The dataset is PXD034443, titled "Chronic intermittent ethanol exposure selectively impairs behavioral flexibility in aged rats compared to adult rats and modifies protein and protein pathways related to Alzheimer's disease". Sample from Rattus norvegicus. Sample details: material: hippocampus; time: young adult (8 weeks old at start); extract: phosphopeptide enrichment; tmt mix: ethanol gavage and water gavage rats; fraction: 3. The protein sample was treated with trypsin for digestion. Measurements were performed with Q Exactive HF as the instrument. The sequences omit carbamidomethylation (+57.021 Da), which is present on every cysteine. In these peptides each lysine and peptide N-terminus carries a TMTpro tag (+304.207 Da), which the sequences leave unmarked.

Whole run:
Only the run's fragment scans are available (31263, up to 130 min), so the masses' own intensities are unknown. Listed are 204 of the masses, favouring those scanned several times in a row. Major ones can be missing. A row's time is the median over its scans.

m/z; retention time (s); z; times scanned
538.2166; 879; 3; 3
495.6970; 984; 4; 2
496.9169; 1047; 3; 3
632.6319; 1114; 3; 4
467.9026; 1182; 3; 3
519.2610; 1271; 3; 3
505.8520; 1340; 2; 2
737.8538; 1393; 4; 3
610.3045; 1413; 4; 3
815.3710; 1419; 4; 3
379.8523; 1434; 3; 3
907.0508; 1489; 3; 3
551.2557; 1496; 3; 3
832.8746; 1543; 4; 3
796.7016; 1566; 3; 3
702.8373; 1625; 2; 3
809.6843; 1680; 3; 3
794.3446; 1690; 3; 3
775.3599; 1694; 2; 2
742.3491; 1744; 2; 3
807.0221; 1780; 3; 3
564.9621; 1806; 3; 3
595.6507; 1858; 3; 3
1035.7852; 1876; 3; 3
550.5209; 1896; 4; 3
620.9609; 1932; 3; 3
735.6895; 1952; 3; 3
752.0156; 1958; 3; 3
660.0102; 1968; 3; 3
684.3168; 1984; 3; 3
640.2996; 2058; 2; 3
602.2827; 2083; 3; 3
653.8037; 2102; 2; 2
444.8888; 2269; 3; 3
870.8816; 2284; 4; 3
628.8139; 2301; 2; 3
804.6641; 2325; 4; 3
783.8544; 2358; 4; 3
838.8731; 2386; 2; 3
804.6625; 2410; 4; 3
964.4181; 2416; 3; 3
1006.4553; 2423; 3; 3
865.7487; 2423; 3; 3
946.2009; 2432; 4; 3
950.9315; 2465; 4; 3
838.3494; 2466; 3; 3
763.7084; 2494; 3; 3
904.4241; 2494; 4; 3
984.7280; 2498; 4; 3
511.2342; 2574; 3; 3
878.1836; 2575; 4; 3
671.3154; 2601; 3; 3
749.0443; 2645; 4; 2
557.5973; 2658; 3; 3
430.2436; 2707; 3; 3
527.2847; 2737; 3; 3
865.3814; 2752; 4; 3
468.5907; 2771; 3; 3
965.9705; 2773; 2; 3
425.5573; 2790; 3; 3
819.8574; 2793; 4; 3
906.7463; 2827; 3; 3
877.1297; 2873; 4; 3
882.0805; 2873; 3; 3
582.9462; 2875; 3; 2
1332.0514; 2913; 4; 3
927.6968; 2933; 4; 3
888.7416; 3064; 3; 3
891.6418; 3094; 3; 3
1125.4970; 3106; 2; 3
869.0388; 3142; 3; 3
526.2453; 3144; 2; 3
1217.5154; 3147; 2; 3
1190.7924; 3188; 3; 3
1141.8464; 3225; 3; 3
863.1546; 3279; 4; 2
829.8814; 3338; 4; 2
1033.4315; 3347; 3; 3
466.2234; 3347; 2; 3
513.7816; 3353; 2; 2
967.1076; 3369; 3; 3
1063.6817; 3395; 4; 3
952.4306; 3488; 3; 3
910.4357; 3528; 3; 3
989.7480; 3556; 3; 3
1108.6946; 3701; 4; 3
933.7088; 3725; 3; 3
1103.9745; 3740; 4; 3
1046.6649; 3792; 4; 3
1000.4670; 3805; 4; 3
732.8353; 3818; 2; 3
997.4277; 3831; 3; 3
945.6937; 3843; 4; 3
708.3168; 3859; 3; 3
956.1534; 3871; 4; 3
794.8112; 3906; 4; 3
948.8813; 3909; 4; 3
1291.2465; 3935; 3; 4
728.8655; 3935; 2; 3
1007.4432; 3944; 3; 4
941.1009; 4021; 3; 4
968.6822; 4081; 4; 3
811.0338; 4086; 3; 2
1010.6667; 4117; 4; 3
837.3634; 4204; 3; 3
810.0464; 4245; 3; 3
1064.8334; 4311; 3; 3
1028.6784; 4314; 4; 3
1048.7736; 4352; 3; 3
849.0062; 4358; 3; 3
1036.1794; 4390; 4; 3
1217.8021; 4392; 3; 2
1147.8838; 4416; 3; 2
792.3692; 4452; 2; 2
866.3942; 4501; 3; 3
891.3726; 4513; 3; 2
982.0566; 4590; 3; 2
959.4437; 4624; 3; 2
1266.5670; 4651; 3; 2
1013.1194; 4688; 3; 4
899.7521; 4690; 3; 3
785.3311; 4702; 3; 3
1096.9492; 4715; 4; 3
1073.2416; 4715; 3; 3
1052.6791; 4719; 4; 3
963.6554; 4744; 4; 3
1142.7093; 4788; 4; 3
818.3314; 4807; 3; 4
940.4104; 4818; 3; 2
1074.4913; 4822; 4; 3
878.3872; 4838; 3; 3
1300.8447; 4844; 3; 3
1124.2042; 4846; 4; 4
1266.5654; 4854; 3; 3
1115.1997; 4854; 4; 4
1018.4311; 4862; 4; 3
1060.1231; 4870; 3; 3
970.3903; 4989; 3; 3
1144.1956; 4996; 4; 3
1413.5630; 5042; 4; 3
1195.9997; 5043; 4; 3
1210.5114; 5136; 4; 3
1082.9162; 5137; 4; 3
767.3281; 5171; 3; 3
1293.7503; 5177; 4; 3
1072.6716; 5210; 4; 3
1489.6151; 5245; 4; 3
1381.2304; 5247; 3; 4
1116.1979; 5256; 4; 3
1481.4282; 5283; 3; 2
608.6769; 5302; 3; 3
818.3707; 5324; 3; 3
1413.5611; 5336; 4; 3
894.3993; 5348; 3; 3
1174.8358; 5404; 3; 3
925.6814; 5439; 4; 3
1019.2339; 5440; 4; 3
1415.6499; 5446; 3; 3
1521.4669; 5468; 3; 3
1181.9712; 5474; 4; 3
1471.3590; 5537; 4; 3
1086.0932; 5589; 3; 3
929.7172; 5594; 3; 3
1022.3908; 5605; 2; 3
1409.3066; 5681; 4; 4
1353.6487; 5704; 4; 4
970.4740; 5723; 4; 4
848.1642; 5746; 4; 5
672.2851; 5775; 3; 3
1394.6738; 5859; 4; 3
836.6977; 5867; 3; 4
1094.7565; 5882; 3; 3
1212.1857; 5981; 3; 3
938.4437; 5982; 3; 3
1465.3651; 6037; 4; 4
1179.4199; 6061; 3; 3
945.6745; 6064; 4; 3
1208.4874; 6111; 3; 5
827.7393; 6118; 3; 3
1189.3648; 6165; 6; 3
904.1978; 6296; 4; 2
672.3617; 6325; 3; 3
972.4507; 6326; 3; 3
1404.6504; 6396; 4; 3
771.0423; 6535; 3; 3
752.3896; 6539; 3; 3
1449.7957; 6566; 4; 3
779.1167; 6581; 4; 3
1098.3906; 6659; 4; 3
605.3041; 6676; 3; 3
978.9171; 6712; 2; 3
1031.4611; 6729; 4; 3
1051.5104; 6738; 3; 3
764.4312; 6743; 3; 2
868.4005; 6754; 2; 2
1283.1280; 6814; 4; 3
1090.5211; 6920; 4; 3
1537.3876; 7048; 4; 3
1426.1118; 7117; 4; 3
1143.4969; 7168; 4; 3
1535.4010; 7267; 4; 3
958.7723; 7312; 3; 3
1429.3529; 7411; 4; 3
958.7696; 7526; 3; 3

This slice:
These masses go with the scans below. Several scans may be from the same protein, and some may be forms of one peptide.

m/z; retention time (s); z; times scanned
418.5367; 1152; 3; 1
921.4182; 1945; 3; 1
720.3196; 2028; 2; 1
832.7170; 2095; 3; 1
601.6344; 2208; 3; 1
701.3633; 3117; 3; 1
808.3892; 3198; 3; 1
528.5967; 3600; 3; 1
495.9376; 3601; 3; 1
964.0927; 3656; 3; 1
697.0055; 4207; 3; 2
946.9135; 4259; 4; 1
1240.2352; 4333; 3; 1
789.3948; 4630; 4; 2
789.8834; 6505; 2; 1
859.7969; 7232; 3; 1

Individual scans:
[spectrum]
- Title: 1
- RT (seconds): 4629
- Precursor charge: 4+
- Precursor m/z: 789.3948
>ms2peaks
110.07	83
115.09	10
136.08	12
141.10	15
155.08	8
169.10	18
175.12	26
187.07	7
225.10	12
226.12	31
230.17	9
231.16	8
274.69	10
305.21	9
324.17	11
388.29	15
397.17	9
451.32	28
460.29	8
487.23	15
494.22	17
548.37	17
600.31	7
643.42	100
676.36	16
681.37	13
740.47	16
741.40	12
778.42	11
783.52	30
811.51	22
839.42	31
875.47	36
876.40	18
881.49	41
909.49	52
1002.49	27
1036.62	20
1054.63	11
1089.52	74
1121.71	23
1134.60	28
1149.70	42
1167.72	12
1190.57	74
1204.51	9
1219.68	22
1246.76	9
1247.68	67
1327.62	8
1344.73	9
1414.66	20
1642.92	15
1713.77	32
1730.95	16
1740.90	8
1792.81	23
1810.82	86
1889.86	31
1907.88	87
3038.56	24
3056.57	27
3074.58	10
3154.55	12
Assignments:
110.07,Imm-H
136.08,Imm-Y
141.10,int PA-CO
169.10,int PA
175.12,y1
225.10,int SH
226.12,int PQ
231.16,b1++
305.21,intact tag
397.17,int PPSD
460.29,y4
494.22,int PPPSD
643.42,b3-H3PO4
676.36,y6
740.47,b4-H3PO4
741.40,b3
811.51,b5-H3PO4
839.42,y7
881.49,a5
909.49,b5
1002.49,y8
1036.62,b7-H3PO4
1089.52,y9
1134.60,b7
1149.70,b8-H3PO4
1190.57,y10
1219.68,a8
1246.76,b9-H3PO4
1247.68,b8
1327.62,y11
1344.73,b9
1414.66,y12
1642.92,b13-H3PO4
1713.77,y15
1740.90,b13
1792.81,y16-H2O
1810.82,y16
1889.86,y17-H2O
1907.88,y17
3154.55,p
ID: RLS(ph)PAPQLPPPSDSHTSYYSESVVR - 0.99
Protein: Similar to SUN2 (Predicted), isoform CRA_a (Sun2, A6HST7)

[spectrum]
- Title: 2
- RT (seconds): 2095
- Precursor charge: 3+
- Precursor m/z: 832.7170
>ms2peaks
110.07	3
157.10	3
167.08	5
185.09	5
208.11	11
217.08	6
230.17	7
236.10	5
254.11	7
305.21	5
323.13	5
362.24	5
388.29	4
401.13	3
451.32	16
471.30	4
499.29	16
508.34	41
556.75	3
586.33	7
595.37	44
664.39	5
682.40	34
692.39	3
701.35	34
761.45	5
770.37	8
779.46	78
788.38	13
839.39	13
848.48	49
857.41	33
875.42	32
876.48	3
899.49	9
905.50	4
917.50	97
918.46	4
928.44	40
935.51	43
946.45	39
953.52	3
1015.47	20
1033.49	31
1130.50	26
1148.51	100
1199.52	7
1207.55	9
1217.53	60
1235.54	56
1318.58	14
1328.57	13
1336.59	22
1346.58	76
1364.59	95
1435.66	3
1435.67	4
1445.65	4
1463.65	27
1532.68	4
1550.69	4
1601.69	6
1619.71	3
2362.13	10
Assignments:
110.07,Imm-H
157.10,int SP-CO
167.08,int SP-H2O
185.09,int SP
217.08,int SE
305.21,intact tag
362.24,b1
451.32,y1
471.30,a2
499.29,b2
508.34,y2
586.33,b3
595.37,y3
664.39,y4-H2O
682.40,y4
701.35,b4
761.45,y5-H2O
770.37,b5-H2O
779.46,y5
788.38,b5
848.48,y6-H2O
857.41,b6-H2O
875.42,b6
918.46,a7
928.44,b7-H2O
935.51,y7-H3PO4
946.45,b7
1015.47,b8-H2O
1033.49,b8
1130.50,b9-H2O
1148.51,b9
1207.55,a10
1217.53,b10-H2O
1235.54,b10
1336.59,a11
1346.58,b11-H2O
1364.59,b11
1435.66,a12
1445.65,b12-H2O
1463.65,b12
1532.68,b13-H3PO4
1550.69,y12
1619.71,b14-H3PO4
ID: GHSDSSASDSEVS(ph)SPSSGK - 0.90
Protein: Protein phosphatase 4, regulatory subunit 2 (Ppp4r2, D4A8H5)

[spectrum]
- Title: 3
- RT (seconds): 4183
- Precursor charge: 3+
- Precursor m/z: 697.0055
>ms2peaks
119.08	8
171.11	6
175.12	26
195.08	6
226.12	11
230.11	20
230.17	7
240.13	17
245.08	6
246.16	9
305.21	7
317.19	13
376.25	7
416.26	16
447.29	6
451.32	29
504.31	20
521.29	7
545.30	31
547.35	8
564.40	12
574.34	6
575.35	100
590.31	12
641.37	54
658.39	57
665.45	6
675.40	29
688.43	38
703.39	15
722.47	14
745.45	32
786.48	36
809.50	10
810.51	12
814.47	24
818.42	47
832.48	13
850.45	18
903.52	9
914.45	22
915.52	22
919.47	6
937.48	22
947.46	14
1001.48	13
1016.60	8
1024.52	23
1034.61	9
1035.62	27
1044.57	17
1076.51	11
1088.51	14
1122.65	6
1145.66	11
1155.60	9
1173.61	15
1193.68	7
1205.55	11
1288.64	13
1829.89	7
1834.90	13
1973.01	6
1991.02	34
Assignments:
175.12,y1
246.16,y2
305.21,intact tag
317.19,y3
376.25,b1
447.29,b2
504.31,b3
547.35,a4
575.35,b4
641.37,y6
688.43,b5
745.45,b6
814.47,b7-H2O
832.48,b7
903.52,b8
914.45,y9-H3PO4
1001.48,y10-H3PO4
1088.51,y11-H3PO4
ID: AAGALGSASSGS(ph)M(ox)PNLAAR - 0.90; AAGALGSASS(ph)GSM(ox)PNLAAR - 0.10
Protein: FERM domain containing 4A (Frmd4a, A0A8I6AR03)

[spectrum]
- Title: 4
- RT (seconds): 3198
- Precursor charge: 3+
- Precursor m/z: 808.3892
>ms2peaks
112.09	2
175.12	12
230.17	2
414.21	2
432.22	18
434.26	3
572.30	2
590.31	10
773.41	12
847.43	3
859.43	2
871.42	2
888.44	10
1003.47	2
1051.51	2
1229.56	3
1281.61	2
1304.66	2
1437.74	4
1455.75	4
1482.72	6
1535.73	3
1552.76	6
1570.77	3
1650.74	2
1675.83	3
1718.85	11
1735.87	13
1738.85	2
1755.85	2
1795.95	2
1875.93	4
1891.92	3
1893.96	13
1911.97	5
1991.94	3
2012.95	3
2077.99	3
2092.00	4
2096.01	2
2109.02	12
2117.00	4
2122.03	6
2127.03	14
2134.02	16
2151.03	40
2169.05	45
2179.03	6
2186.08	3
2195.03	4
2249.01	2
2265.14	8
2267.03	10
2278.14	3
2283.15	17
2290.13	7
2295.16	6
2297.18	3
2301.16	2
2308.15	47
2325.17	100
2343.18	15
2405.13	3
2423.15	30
Assignments:
112.09,Imm-R-NH3
175.12,y1
414.21,y3-H2O
432.22,y3
434.26,b1
590.31,b3-H3PO4
773.41,y6
859.43,y14-H2O++
871.42,y7-NH3
888.44,y7
1003.47,y8
1229.56,y10
1437.74,b10-H3PO4
1482.72,y12
1535.73,b10
1552.76,b11-H3PO4
1650.74,b11
1718.85,y14-NH3
1735.87,y14
1891.92,y16-H3PO4
1893.96,b14-H3PO4
1991.94,b14
2423.15,p
ID: ESS(ph)PRPRPEDDLLDQER - 0.85; ES(ph)SPRPRPEDDLLDQER - 0.15
Protein: Nuclear speckle splicing regulatory protein 1 (Nsrp1, Q4FZU3)

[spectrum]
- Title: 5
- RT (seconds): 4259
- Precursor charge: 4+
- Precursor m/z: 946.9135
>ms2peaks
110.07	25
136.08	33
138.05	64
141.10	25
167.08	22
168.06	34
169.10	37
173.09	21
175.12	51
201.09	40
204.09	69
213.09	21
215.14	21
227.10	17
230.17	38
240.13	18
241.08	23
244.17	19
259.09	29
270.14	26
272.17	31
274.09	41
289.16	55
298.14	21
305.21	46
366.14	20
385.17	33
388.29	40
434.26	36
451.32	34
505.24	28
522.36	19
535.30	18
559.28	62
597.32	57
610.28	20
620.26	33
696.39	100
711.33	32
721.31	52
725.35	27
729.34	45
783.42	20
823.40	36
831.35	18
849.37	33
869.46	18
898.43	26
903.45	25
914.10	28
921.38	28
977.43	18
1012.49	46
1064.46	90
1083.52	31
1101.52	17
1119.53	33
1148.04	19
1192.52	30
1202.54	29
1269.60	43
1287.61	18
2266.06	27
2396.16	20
Assignments:
136.08,Imm-Y
175.12,y1
289.16,y3
305.21,intact tag
434.26,b1
505.24,y5
597.32,b2
620.26,y6
696.39,b3
721.31,y7
783.42,b4
849.37,y8
869.46,y13++
977.43,y9
1012.49,b6
1064.46,y10
1083.52,b7
1148.04,y18-H3PO4++
1192.52,y11
ID: EYVSNDAT(ph)QS(ph)DDEEKLQSQQTDTDGGR - 0.99
Protein: WD repeat-containing protein 44 (Wdr44, Q9R037)

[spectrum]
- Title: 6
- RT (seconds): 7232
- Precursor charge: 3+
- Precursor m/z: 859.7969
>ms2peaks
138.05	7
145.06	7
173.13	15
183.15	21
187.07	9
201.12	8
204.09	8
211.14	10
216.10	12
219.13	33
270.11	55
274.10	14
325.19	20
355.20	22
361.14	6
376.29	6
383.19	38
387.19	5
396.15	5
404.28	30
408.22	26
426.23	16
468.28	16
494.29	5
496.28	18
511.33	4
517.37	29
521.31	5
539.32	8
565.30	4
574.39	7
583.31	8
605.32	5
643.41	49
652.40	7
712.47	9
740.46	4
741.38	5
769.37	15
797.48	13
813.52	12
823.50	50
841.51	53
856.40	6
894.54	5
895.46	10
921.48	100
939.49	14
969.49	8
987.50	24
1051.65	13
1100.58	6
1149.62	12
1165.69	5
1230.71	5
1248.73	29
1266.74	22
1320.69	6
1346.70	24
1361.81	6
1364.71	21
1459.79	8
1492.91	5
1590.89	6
Assignments:
145.06,int SG
183.15,int PL-CO
187.07,int GE
201.12,y2-H2O
211.14,int PL
216.10,int NT
219.13,y2
270.11,int PGD
274.10,int SGE
325.19,int PLN
361.14,int SGES
376.29,a1
383.19,int LPGD
387.19,y4-H2O
404.28,b1
426.23,int TPLN
496.28,int PGDLL
517.37,b2
539.32,int PLNTL
574.39,b3
583.31,int PGDLLS
605.32,y6
643.41,b4-H3PO4
652.40,int PLNTLL
740.46,b5-H3PO4
741.38,b4
841.51,b6-H3PO4
921.48,b6-H2O
939.49,b6
969.49,y10-H2O
987.50,y10
1051.65,b8-H3PO4
1100.58,y11
1149.62,b8
1165.69,b9-H3PO4
1266.74,b10-H3PO4
1346.70,b10-H2O
1364.71,b10
1459.79,b11-H2O
1492.91,b12-H3PO4
1590.89,b12
ID: VIGS(ph)PTPLNTLLPGDLLSGESI - 0.99
Protein: Trinucleotide repeat containing adaptor 6C (Tnrc6c, D3ZRA6)

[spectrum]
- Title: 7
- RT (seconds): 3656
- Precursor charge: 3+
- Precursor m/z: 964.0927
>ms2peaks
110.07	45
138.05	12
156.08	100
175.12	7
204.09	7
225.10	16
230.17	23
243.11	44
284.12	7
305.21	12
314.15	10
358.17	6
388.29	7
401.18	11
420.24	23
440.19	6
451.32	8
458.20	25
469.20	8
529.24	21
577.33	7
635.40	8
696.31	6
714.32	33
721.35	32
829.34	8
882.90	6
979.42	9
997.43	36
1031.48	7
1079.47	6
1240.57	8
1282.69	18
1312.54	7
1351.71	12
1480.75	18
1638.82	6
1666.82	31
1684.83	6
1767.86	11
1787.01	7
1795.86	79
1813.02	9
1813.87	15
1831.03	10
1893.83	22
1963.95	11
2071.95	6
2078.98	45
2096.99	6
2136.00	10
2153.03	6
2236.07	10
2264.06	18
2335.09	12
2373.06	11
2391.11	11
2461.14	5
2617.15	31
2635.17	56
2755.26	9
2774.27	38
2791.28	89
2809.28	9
Assignments:
110.07,Imm-H
156.08,y1
225.10,y2-H2O
243.11,y2
284.12,int PAD
305.21,intact tag
314.15,y3
401.18,y4
420.24,b1
440.19,y5-H2O
458.20,y5
469.20,int PADGQ
529.24,y6
577.33,b4++
696.31,y8-H2O
714.32,y8
721.35,b3
829.34,y9
882.90,b9++
979.42,y11-H2O
997.43,y11
1282.69,b5
1312.54,y14
1351.71,b6-H3PO4
1480.75,b7-H3PO4
1666.82,b9-H3PO4
1795.86,b10-H3PO4
1893.83,b10
1963.95,b12-H3PO4
2071.95,y18-H3PO4
2078.98,b13-H3PO4
2136.00,b14-H3PO4
2264.06,b15-H3PO4
2335.09,b16-H3PO4
2373.06,y20-H3PO4
ID: DWDKES(ph)EGEEPADGQAGSASH - 0.99
Protein: RRP15-like protein (Rrp15, Q5M947)

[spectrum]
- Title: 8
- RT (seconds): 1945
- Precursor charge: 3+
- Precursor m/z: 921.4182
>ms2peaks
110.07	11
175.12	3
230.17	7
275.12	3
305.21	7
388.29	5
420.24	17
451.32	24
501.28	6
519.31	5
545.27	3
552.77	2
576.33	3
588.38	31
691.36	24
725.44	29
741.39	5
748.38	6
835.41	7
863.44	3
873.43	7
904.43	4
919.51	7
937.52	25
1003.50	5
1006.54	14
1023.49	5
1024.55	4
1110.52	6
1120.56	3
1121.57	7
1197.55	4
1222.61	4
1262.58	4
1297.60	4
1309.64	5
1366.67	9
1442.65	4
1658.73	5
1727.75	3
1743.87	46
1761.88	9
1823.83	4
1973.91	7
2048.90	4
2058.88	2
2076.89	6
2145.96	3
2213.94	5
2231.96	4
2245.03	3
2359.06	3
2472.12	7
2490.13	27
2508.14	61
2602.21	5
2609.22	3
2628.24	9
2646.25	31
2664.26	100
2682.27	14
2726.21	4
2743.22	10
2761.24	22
Assignments:
110.07,Imm-H
305.21,intact tag
420.24,b1
451.32,y1
519.31,b2
552.77,y6++
576.33,b3
588.38,y2
691.36,b4
725.44,y3
748.38,b5
835.41,b6
904.43,b7-H2O
919.51,y5-H2O
937.52,y5
1006.54,y6-H3PO4
1023.49,b8
1110.52,b9
1121.57,y7-H3PO4
1197.55,b10
1222.61,y8-H3PO4
1309.64,y9-H3PO4
1366.67,y10-H3PO4
1442.65,b13
1658.73,b15
1727.75,b16-H3PO4
1973.91,y17-H3PO4
2076.89,b19-H3PO4
2145.96,y19-H3PO4
2213.94,b20-H3PO4
2245.03,y20-H3PO4
ID: DVGDGSSTSSTGSTDS(ph)PDHHK - 0.99
Protein: Coiled-coil domain containing 85A (Ccdc85a, A0ABK0LS67)

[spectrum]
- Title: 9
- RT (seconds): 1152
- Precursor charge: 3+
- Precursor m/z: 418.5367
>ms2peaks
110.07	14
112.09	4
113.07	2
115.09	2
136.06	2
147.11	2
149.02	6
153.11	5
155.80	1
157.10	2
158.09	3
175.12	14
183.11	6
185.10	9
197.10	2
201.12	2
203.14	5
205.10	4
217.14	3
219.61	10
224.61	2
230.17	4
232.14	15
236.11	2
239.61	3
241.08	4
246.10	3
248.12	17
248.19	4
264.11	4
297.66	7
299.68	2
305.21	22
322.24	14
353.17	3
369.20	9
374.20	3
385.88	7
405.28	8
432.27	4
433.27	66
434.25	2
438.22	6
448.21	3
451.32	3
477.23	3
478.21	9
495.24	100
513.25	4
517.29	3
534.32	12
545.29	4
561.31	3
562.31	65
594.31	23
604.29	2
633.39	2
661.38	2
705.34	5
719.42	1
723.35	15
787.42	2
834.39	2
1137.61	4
Assignments:
110.07,Imm-H
112.09,Imm-R-NH3
157.10,int VG
158.09,y1-NH3
175.12,y1
185.10,y3++
219.61,y4-H3PO4++
232.14,y2
248.12,y5-H3PO4++
297.66,y6-H3PO4++
305.21,intact tag
369.20,y3
385.88,p-H3PO4+++
405.28,a1
433.27,b1
438.22,y4-H3PO4
495.24,y5-H3PO4
534.32,a2
545.29,b2-NH3
562.31,b2
594.31,y6-H3PO4
633.39,a3
661.38,b3
723.35,y7-H3PO4
787.42,b5-H3PO4
ID: QEVGS(ph)HGR - 0.99
Protein: Serine--tRNA ligase, cytoplasmic (Sars1, Q6P799)

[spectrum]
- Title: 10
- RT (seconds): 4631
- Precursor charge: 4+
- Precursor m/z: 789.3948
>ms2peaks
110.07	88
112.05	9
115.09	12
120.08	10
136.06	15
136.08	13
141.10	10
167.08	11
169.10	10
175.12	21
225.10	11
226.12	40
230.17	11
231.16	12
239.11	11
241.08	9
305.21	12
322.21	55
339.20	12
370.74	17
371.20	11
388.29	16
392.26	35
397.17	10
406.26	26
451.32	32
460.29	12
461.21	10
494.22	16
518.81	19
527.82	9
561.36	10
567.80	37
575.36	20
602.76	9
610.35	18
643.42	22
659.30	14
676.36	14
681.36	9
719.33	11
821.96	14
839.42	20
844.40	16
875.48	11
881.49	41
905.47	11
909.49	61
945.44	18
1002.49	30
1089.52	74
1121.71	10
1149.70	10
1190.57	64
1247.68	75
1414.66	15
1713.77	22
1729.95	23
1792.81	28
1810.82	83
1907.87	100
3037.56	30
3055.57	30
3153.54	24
The same precursor as scan 1 and at about the same time. Recurring here: that scan's y7, y8, y9, y10, y12, y15, y16 and y17.
Assignments:
110.07,Imm-H
136.08,Imm-Y
141.10,int PA-CO
169.10,int PA
175.12,y1
225.10,int SH
226.12,int PQ
231.16,b1++
239.11,int HT
305.21,intact tag
322.21,b3-H3PO4++
339.20,int PQL
370.74,b4-H3PO4++
371.20,b3++
397.17,int PPSD
406.26,b5-H3PO4++
460.29,y4
494.22,int PPPSD
518.81,b7-H3PO4++
567.80,b7++
575.36,b8-H3PO4++
643.42,b3-H3PO4
676.36,y6
821.96,b13-H3PO4++
839.42,y7
881.49,a5
905.47,b14-H2O++
909.49,b5
945.44,y17-H2O++
1002.49,y8
1089.52,y9
1149.70,b8-H3PO4
1190.57,y10
1247.68,b8
1414.66,y12
1713.77,y15
1729.95,b14-H3PO4
1792.81,y16-H2O
1810.82,y16
1907.87,y17
ID: RLS(ph)PAPQLPPPSDSHTSYYSESVVR - 0.99
Protein: Similar to SUN2 (Predicted), isoform CRA_a (Sun2, A6HST7)

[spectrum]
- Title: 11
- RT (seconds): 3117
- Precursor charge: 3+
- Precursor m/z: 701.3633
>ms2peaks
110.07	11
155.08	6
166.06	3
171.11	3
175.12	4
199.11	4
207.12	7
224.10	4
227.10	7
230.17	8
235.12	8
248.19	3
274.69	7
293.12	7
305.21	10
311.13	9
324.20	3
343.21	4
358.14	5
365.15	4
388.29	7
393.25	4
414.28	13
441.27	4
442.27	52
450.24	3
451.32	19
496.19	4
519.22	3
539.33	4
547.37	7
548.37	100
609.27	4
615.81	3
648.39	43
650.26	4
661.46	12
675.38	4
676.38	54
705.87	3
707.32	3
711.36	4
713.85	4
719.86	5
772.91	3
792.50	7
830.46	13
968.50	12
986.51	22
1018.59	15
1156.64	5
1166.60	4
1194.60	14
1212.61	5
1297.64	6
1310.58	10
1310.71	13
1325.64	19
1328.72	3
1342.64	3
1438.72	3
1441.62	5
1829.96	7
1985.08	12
Assignments:
110.07,Imm-H
155.08,int PG
199.11,int PE-CO
207.12,int PH-CO
227.10,int PE
235.12,int PH
274.69,y2++
305.21,intact tag
358.14,int PEM
414.28,a1
442.27,b1
450.24,b6-H3PO4++
451.32,y1
539.33,b2
548.37,y2
648.39,a3
661.46,y3
676.38,b3
713.85,y10++
792.50,y4
830.46,b5
986.51,b7-H3PO4
1018.59,y6
1212.61,b9-H3PO4
1310.58,b9
1328.72,y10-H3PO4
1441.62,b10
ID: HPHPGS(ph)SPEMLPK - 0.60; HPHPGSS(ph)PEMLPK - 0.40
Protein: Coiled-coil domain containing 85A (Ccdc85a, A0ABK0LS67)

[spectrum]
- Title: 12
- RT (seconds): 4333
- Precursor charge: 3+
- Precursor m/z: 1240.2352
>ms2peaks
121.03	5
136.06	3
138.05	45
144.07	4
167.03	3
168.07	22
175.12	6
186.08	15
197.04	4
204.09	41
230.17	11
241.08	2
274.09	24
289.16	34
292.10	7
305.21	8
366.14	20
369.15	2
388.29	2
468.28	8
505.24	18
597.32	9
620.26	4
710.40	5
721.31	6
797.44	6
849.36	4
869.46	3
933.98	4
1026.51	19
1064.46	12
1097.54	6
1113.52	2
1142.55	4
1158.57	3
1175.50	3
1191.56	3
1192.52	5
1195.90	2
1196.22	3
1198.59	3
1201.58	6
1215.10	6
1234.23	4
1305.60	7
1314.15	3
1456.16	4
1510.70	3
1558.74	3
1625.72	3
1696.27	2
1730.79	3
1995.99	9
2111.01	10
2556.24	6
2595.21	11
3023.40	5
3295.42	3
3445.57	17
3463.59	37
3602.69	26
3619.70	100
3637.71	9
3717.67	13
Assignments:
175.12,y1
289.16,y3
305.21,intact tag
468.28,b1
505.24,y5
597.32,b2
620.26,y6
710.40,b3
721.31,y7
797.44,b4
849.36,y8
869.46,y13++
933.98,y14++
1026.51,b6
1064.46,y10
1097.54,b7
1113.52,y17++
1158.57,b15-H3PO4++
1175.50,y11-NH3
1192.52,y11
1198.59,b8
1215.10,b16-H3PO4++
1234.23,p-H2O+++
1305.60,y12
1456.16,y24-H3PO4++
1510.70,b11-H3PO4
1558.74,b22-H3PO4++
1625.72,b12-H3PO4
1995.99,y15
2111.01,y16
2595.21,y21-H3PO4
ID: YELSNDATQS(ph)DDEEKLQSQQTDTDGGR - 0.95
Protein: a variant or close relative of WD repeat-containing protein 44 (Wdr44, Q9R037)

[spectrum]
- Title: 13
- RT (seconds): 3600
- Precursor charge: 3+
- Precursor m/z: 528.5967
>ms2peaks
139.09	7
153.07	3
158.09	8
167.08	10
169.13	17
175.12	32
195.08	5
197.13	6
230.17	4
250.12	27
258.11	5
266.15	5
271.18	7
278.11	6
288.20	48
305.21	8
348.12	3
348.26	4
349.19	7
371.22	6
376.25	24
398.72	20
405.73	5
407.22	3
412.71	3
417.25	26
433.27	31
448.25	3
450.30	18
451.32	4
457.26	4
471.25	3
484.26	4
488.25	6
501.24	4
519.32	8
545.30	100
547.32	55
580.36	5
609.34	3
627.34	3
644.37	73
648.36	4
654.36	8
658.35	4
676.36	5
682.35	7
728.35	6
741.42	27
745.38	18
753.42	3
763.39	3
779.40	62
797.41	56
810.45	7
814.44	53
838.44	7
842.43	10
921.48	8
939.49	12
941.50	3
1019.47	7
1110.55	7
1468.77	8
Assignments:
158.09,y1-NH3
169.13,int PV-CO
175.12,y1
197.13,int PV
258.11,int QE
271.18,y2-NH3
288.20,y2
305.21,intact tag
348.26,a1
371.22,y6++
376.25,b1
405.73,y7-H3PO4++
417.25,y3
433.27,b2
519.32,a3
545.30,y4
547.32,b3
627.34,y5-NH3
644.37,y5
648.36,a4
658.35,b4-H2O
676.36,b4
741.42,y6
745.38,b5-H3PO4
810.45,y7-H3PO4
842.43,b6-H3PO4
939.49,y8-H3PO4
941.50,b7-H3PO4
1110.55,y10-H3PO4
ID: AGNES(ph)PVQELR - 0.99
Protein: WD repeat-containing protein 44 (Wdr44, Q9R037)

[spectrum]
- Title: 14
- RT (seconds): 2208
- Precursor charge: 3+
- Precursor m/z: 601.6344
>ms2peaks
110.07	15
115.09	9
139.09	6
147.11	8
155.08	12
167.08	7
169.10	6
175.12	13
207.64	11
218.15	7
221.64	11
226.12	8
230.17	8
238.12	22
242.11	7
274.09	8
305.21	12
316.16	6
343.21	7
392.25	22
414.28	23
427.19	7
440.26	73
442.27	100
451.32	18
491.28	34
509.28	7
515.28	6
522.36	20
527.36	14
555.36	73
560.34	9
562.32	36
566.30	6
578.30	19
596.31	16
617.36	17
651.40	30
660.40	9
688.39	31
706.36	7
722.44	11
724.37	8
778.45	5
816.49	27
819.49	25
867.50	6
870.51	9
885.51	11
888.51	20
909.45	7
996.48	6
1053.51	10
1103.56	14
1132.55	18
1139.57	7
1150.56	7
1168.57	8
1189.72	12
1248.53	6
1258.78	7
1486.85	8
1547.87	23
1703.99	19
Assignments:
110.07,Imm-H
155.08,int PG
169.10,int PA
175.12,y1
221.64,b1++
242.11,int PGS
305.21,intact tag
343.21,y3
414.28,a1
427.19,int PGSGQ
440.26,y4
442.27,b1
491.28,b7++
509.28,y5-H3PO4
527.36,a2
555.36,b2
596.31,y6-H3PO4
724.37,y7-H3PO4
778.45,b5-H2O
909.45,y9-H3PO4
996.48,y10-H3PO4
1053.51,y11-H3PO4
1150.56,y12-H3PO4
1248.53,y12
ID: HLPGSGQQSS(ph)PPAR - 0.95
Protein: Tensin 2 (Tns2, A0A8I6AQ81)

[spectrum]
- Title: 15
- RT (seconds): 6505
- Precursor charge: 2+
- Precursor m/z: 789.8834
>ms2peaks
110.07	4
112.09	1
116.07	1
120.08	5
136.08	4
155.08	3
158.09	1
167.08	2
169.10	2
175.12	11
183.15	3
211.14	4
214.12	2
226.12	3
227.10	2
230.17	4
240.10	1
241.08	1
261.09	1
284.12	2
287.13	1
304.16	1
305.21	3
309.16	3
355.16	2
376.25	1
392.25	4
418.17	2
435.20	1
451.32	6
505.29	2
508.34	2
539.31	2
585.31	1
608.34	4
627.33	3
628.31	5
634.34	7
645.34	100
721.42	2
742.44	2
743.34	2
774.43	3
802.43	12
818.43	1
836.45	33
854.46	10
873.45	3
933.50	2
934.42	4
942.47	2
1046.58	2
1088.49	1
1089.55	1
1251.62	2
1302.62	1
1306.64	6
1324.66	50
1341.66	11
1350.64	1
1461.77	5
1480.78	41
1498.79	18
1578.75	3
Assignments:
112.09,Imm-R-NH3
120.08,Imm-F
158.09,y1-NH3
175.12,y1
183.15,int PL-CO
211.14,int PL
261.09,int ME
287.13,y2-NH3
304.16,y2
305.21,intact tag
392.25,b1
418.17,y3-NH3
435.20,y3
539.31,b2
608.34,b3-H3PO4
627.33,y5-H2O
628.31,y5-NH3
645.34,y5
721.42,b4-H3PO4
743.34,y6-NH3
836.45,b5-H3PO4
873.45,y7
933.50,b6-H3PO4
934.42,b5
942.47,y8-H3PO4
1046.58,b7-H3PO4
1089.55,y9-H3PO4
1578.75,p
ID: SFS(ph)LDPLMER - 0.99
Protein: Tensin 2 (Tns2, A0A8I6AQ81)

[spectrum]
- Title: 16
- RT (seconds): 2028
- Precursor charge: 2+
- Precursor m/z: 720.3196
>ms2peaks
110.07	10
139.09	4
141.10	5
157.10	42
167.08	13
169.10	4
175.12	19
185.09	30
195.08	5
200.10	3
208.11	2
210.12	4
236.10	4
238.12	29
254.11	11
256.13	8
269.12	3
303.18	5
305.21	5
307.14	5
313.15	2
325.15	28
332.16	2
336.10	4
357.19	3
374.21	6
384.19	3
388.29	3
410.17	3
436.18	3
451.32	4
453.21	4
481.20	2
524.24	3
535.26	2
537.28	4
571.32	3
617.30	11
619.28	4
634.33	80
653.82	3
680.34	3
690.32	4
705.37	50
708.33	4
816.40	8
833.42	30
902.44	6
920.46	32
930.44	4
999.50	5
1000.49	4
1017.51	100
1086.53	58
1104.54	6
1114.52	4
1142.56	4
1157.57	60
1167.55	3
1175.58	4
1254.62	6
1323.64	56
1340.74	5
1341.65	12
Assignments: no assignments
ID: no reliable match

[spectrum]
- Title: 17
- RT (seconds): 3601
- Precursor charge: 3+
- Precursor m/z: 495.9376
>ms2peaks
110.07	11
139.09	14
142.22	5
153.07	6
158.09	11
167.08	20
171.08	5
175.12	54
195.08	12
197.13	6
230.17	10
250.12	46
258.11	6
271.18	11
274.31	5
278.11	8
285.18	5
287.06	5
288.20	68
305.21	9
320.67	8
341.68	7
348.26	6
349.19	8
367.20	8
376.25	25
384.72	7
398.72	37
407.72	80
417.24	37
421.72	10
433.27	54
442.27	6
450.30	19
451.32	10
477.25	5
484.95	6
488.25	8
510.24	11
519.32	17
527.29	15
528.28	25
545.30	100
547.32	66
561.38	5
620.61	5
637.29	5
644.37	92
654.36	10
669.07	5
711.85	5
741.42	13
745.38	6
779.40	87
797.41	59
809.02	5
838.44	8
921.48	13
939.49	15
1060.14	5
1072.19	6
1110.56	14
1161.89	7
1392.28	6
Against scan 13, this peptide measures about 97.98 Da lighter. Shared peaks include that scan's b2, b3, y1, y2, y3, y4, y5 and y6.
Assignments:
139.09,int S(-h2o)P-CO
158.09,y1-NH3
167.08,int S(-h2o)P
175.12,y1
197.13,int PV
258.11,int QE
271.18,y2-NH3
288.20,y2
305.21,intact tag
348.26,a1
376.25,b1
417.24,y3
433.27,b2
519.32,a3
527.29,y4-H2O
528.28,y4-NH3
545.30,y4
547.32,b3
644.37,y5
741.42,y6
745.38,b5
921.48,y8-H2O
939.49,y8
1110.56,y10
ID: AGNES(-h2o)PVQELR - 0.80; AGNE(-h2o)SPVQELR - 0.10
Protein: WD repeat-containing protein 44 (Wdr44, Q9R037)

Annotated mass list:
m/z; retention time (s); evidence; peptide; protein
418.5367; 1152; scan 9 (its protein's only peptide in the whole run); QEVGS(ph)HGR; Sars1 (rests on one peptide)
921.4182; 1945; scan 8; DVGDGSSTSSTGSTDS(ph)PDHHK; Ccdc85a
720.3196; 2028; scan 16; unlabelled; -
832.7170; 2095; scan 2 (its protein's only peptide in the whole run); GHSDSSASDSEVS(ph)SPSSGK; Ppp4r2 (rests on one peptide)
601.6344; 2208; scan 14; HLPGSGQQSS(ph)PPAR; Tns2
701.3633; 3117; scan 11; HPHPGS(ph)SPEMLPK (site uncertain); Ccdc85a
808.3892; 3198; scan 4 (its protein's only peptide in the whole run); ESS(ph)PRPRPEDDLLDQER (site uncertain); Nsrp1 (rests on one peptide)
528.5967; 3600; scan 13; AGNES(ph)PVQELR; Wdr44
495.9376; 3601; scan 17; AGNES(-h2o)PVQELR (site uncertain); Wdr44
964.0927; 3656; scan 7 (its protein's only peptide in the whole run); DWDKES(ph)EGEEPADGQAGSASH; Rrp15 (rests on one peptide)
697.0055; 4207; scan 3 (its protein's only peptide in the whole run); AAGALGSASSGS(ph)M(ox)PNLAAR (site uncertain); Frmd4a (rests on one peptide)
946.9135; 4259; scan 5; EYVSNDAT(ph)QS(ph)DDEEKLQSQQTDTDGGR; Wdr44
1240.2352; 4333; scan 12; YELSNDATQS(ph)DDEEKLQSQQTDTDGGR; a variant or close relative of Wdr44
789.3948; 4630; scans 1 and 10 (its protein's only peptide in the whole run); RLS(ph)PAPQLPPPSDSHTSYYSESVVR; Sun2 (rests on one peptide)
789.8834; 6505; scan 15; SFS(ph)LDPLMER; Tns2
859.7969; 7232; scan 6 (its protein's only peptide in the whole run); VIGS(ph)PTPLNTLLPGDLLSGESI; Tnrc6c (rests on one peptide)

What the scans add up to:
- Scans 5, 12, 13 and 17: 3 peptides of WD repeat-containing protein 44 (Wdr44, Q9R037) or of its close relatives.
- Scans 8 and 11: 2 peptides of Coiled-coil domain containing 85A (Ccdc85a, A0ABK0LS67). These scans cover residues 201-221 and 290-302 of its 578 residues.
- Scans 14 and 15: 2 peptides of Tensin 2 (Tns2, A0A8I6AQ81). These scans cover residues 172-181 and 1132-1145 of its 1454 residues.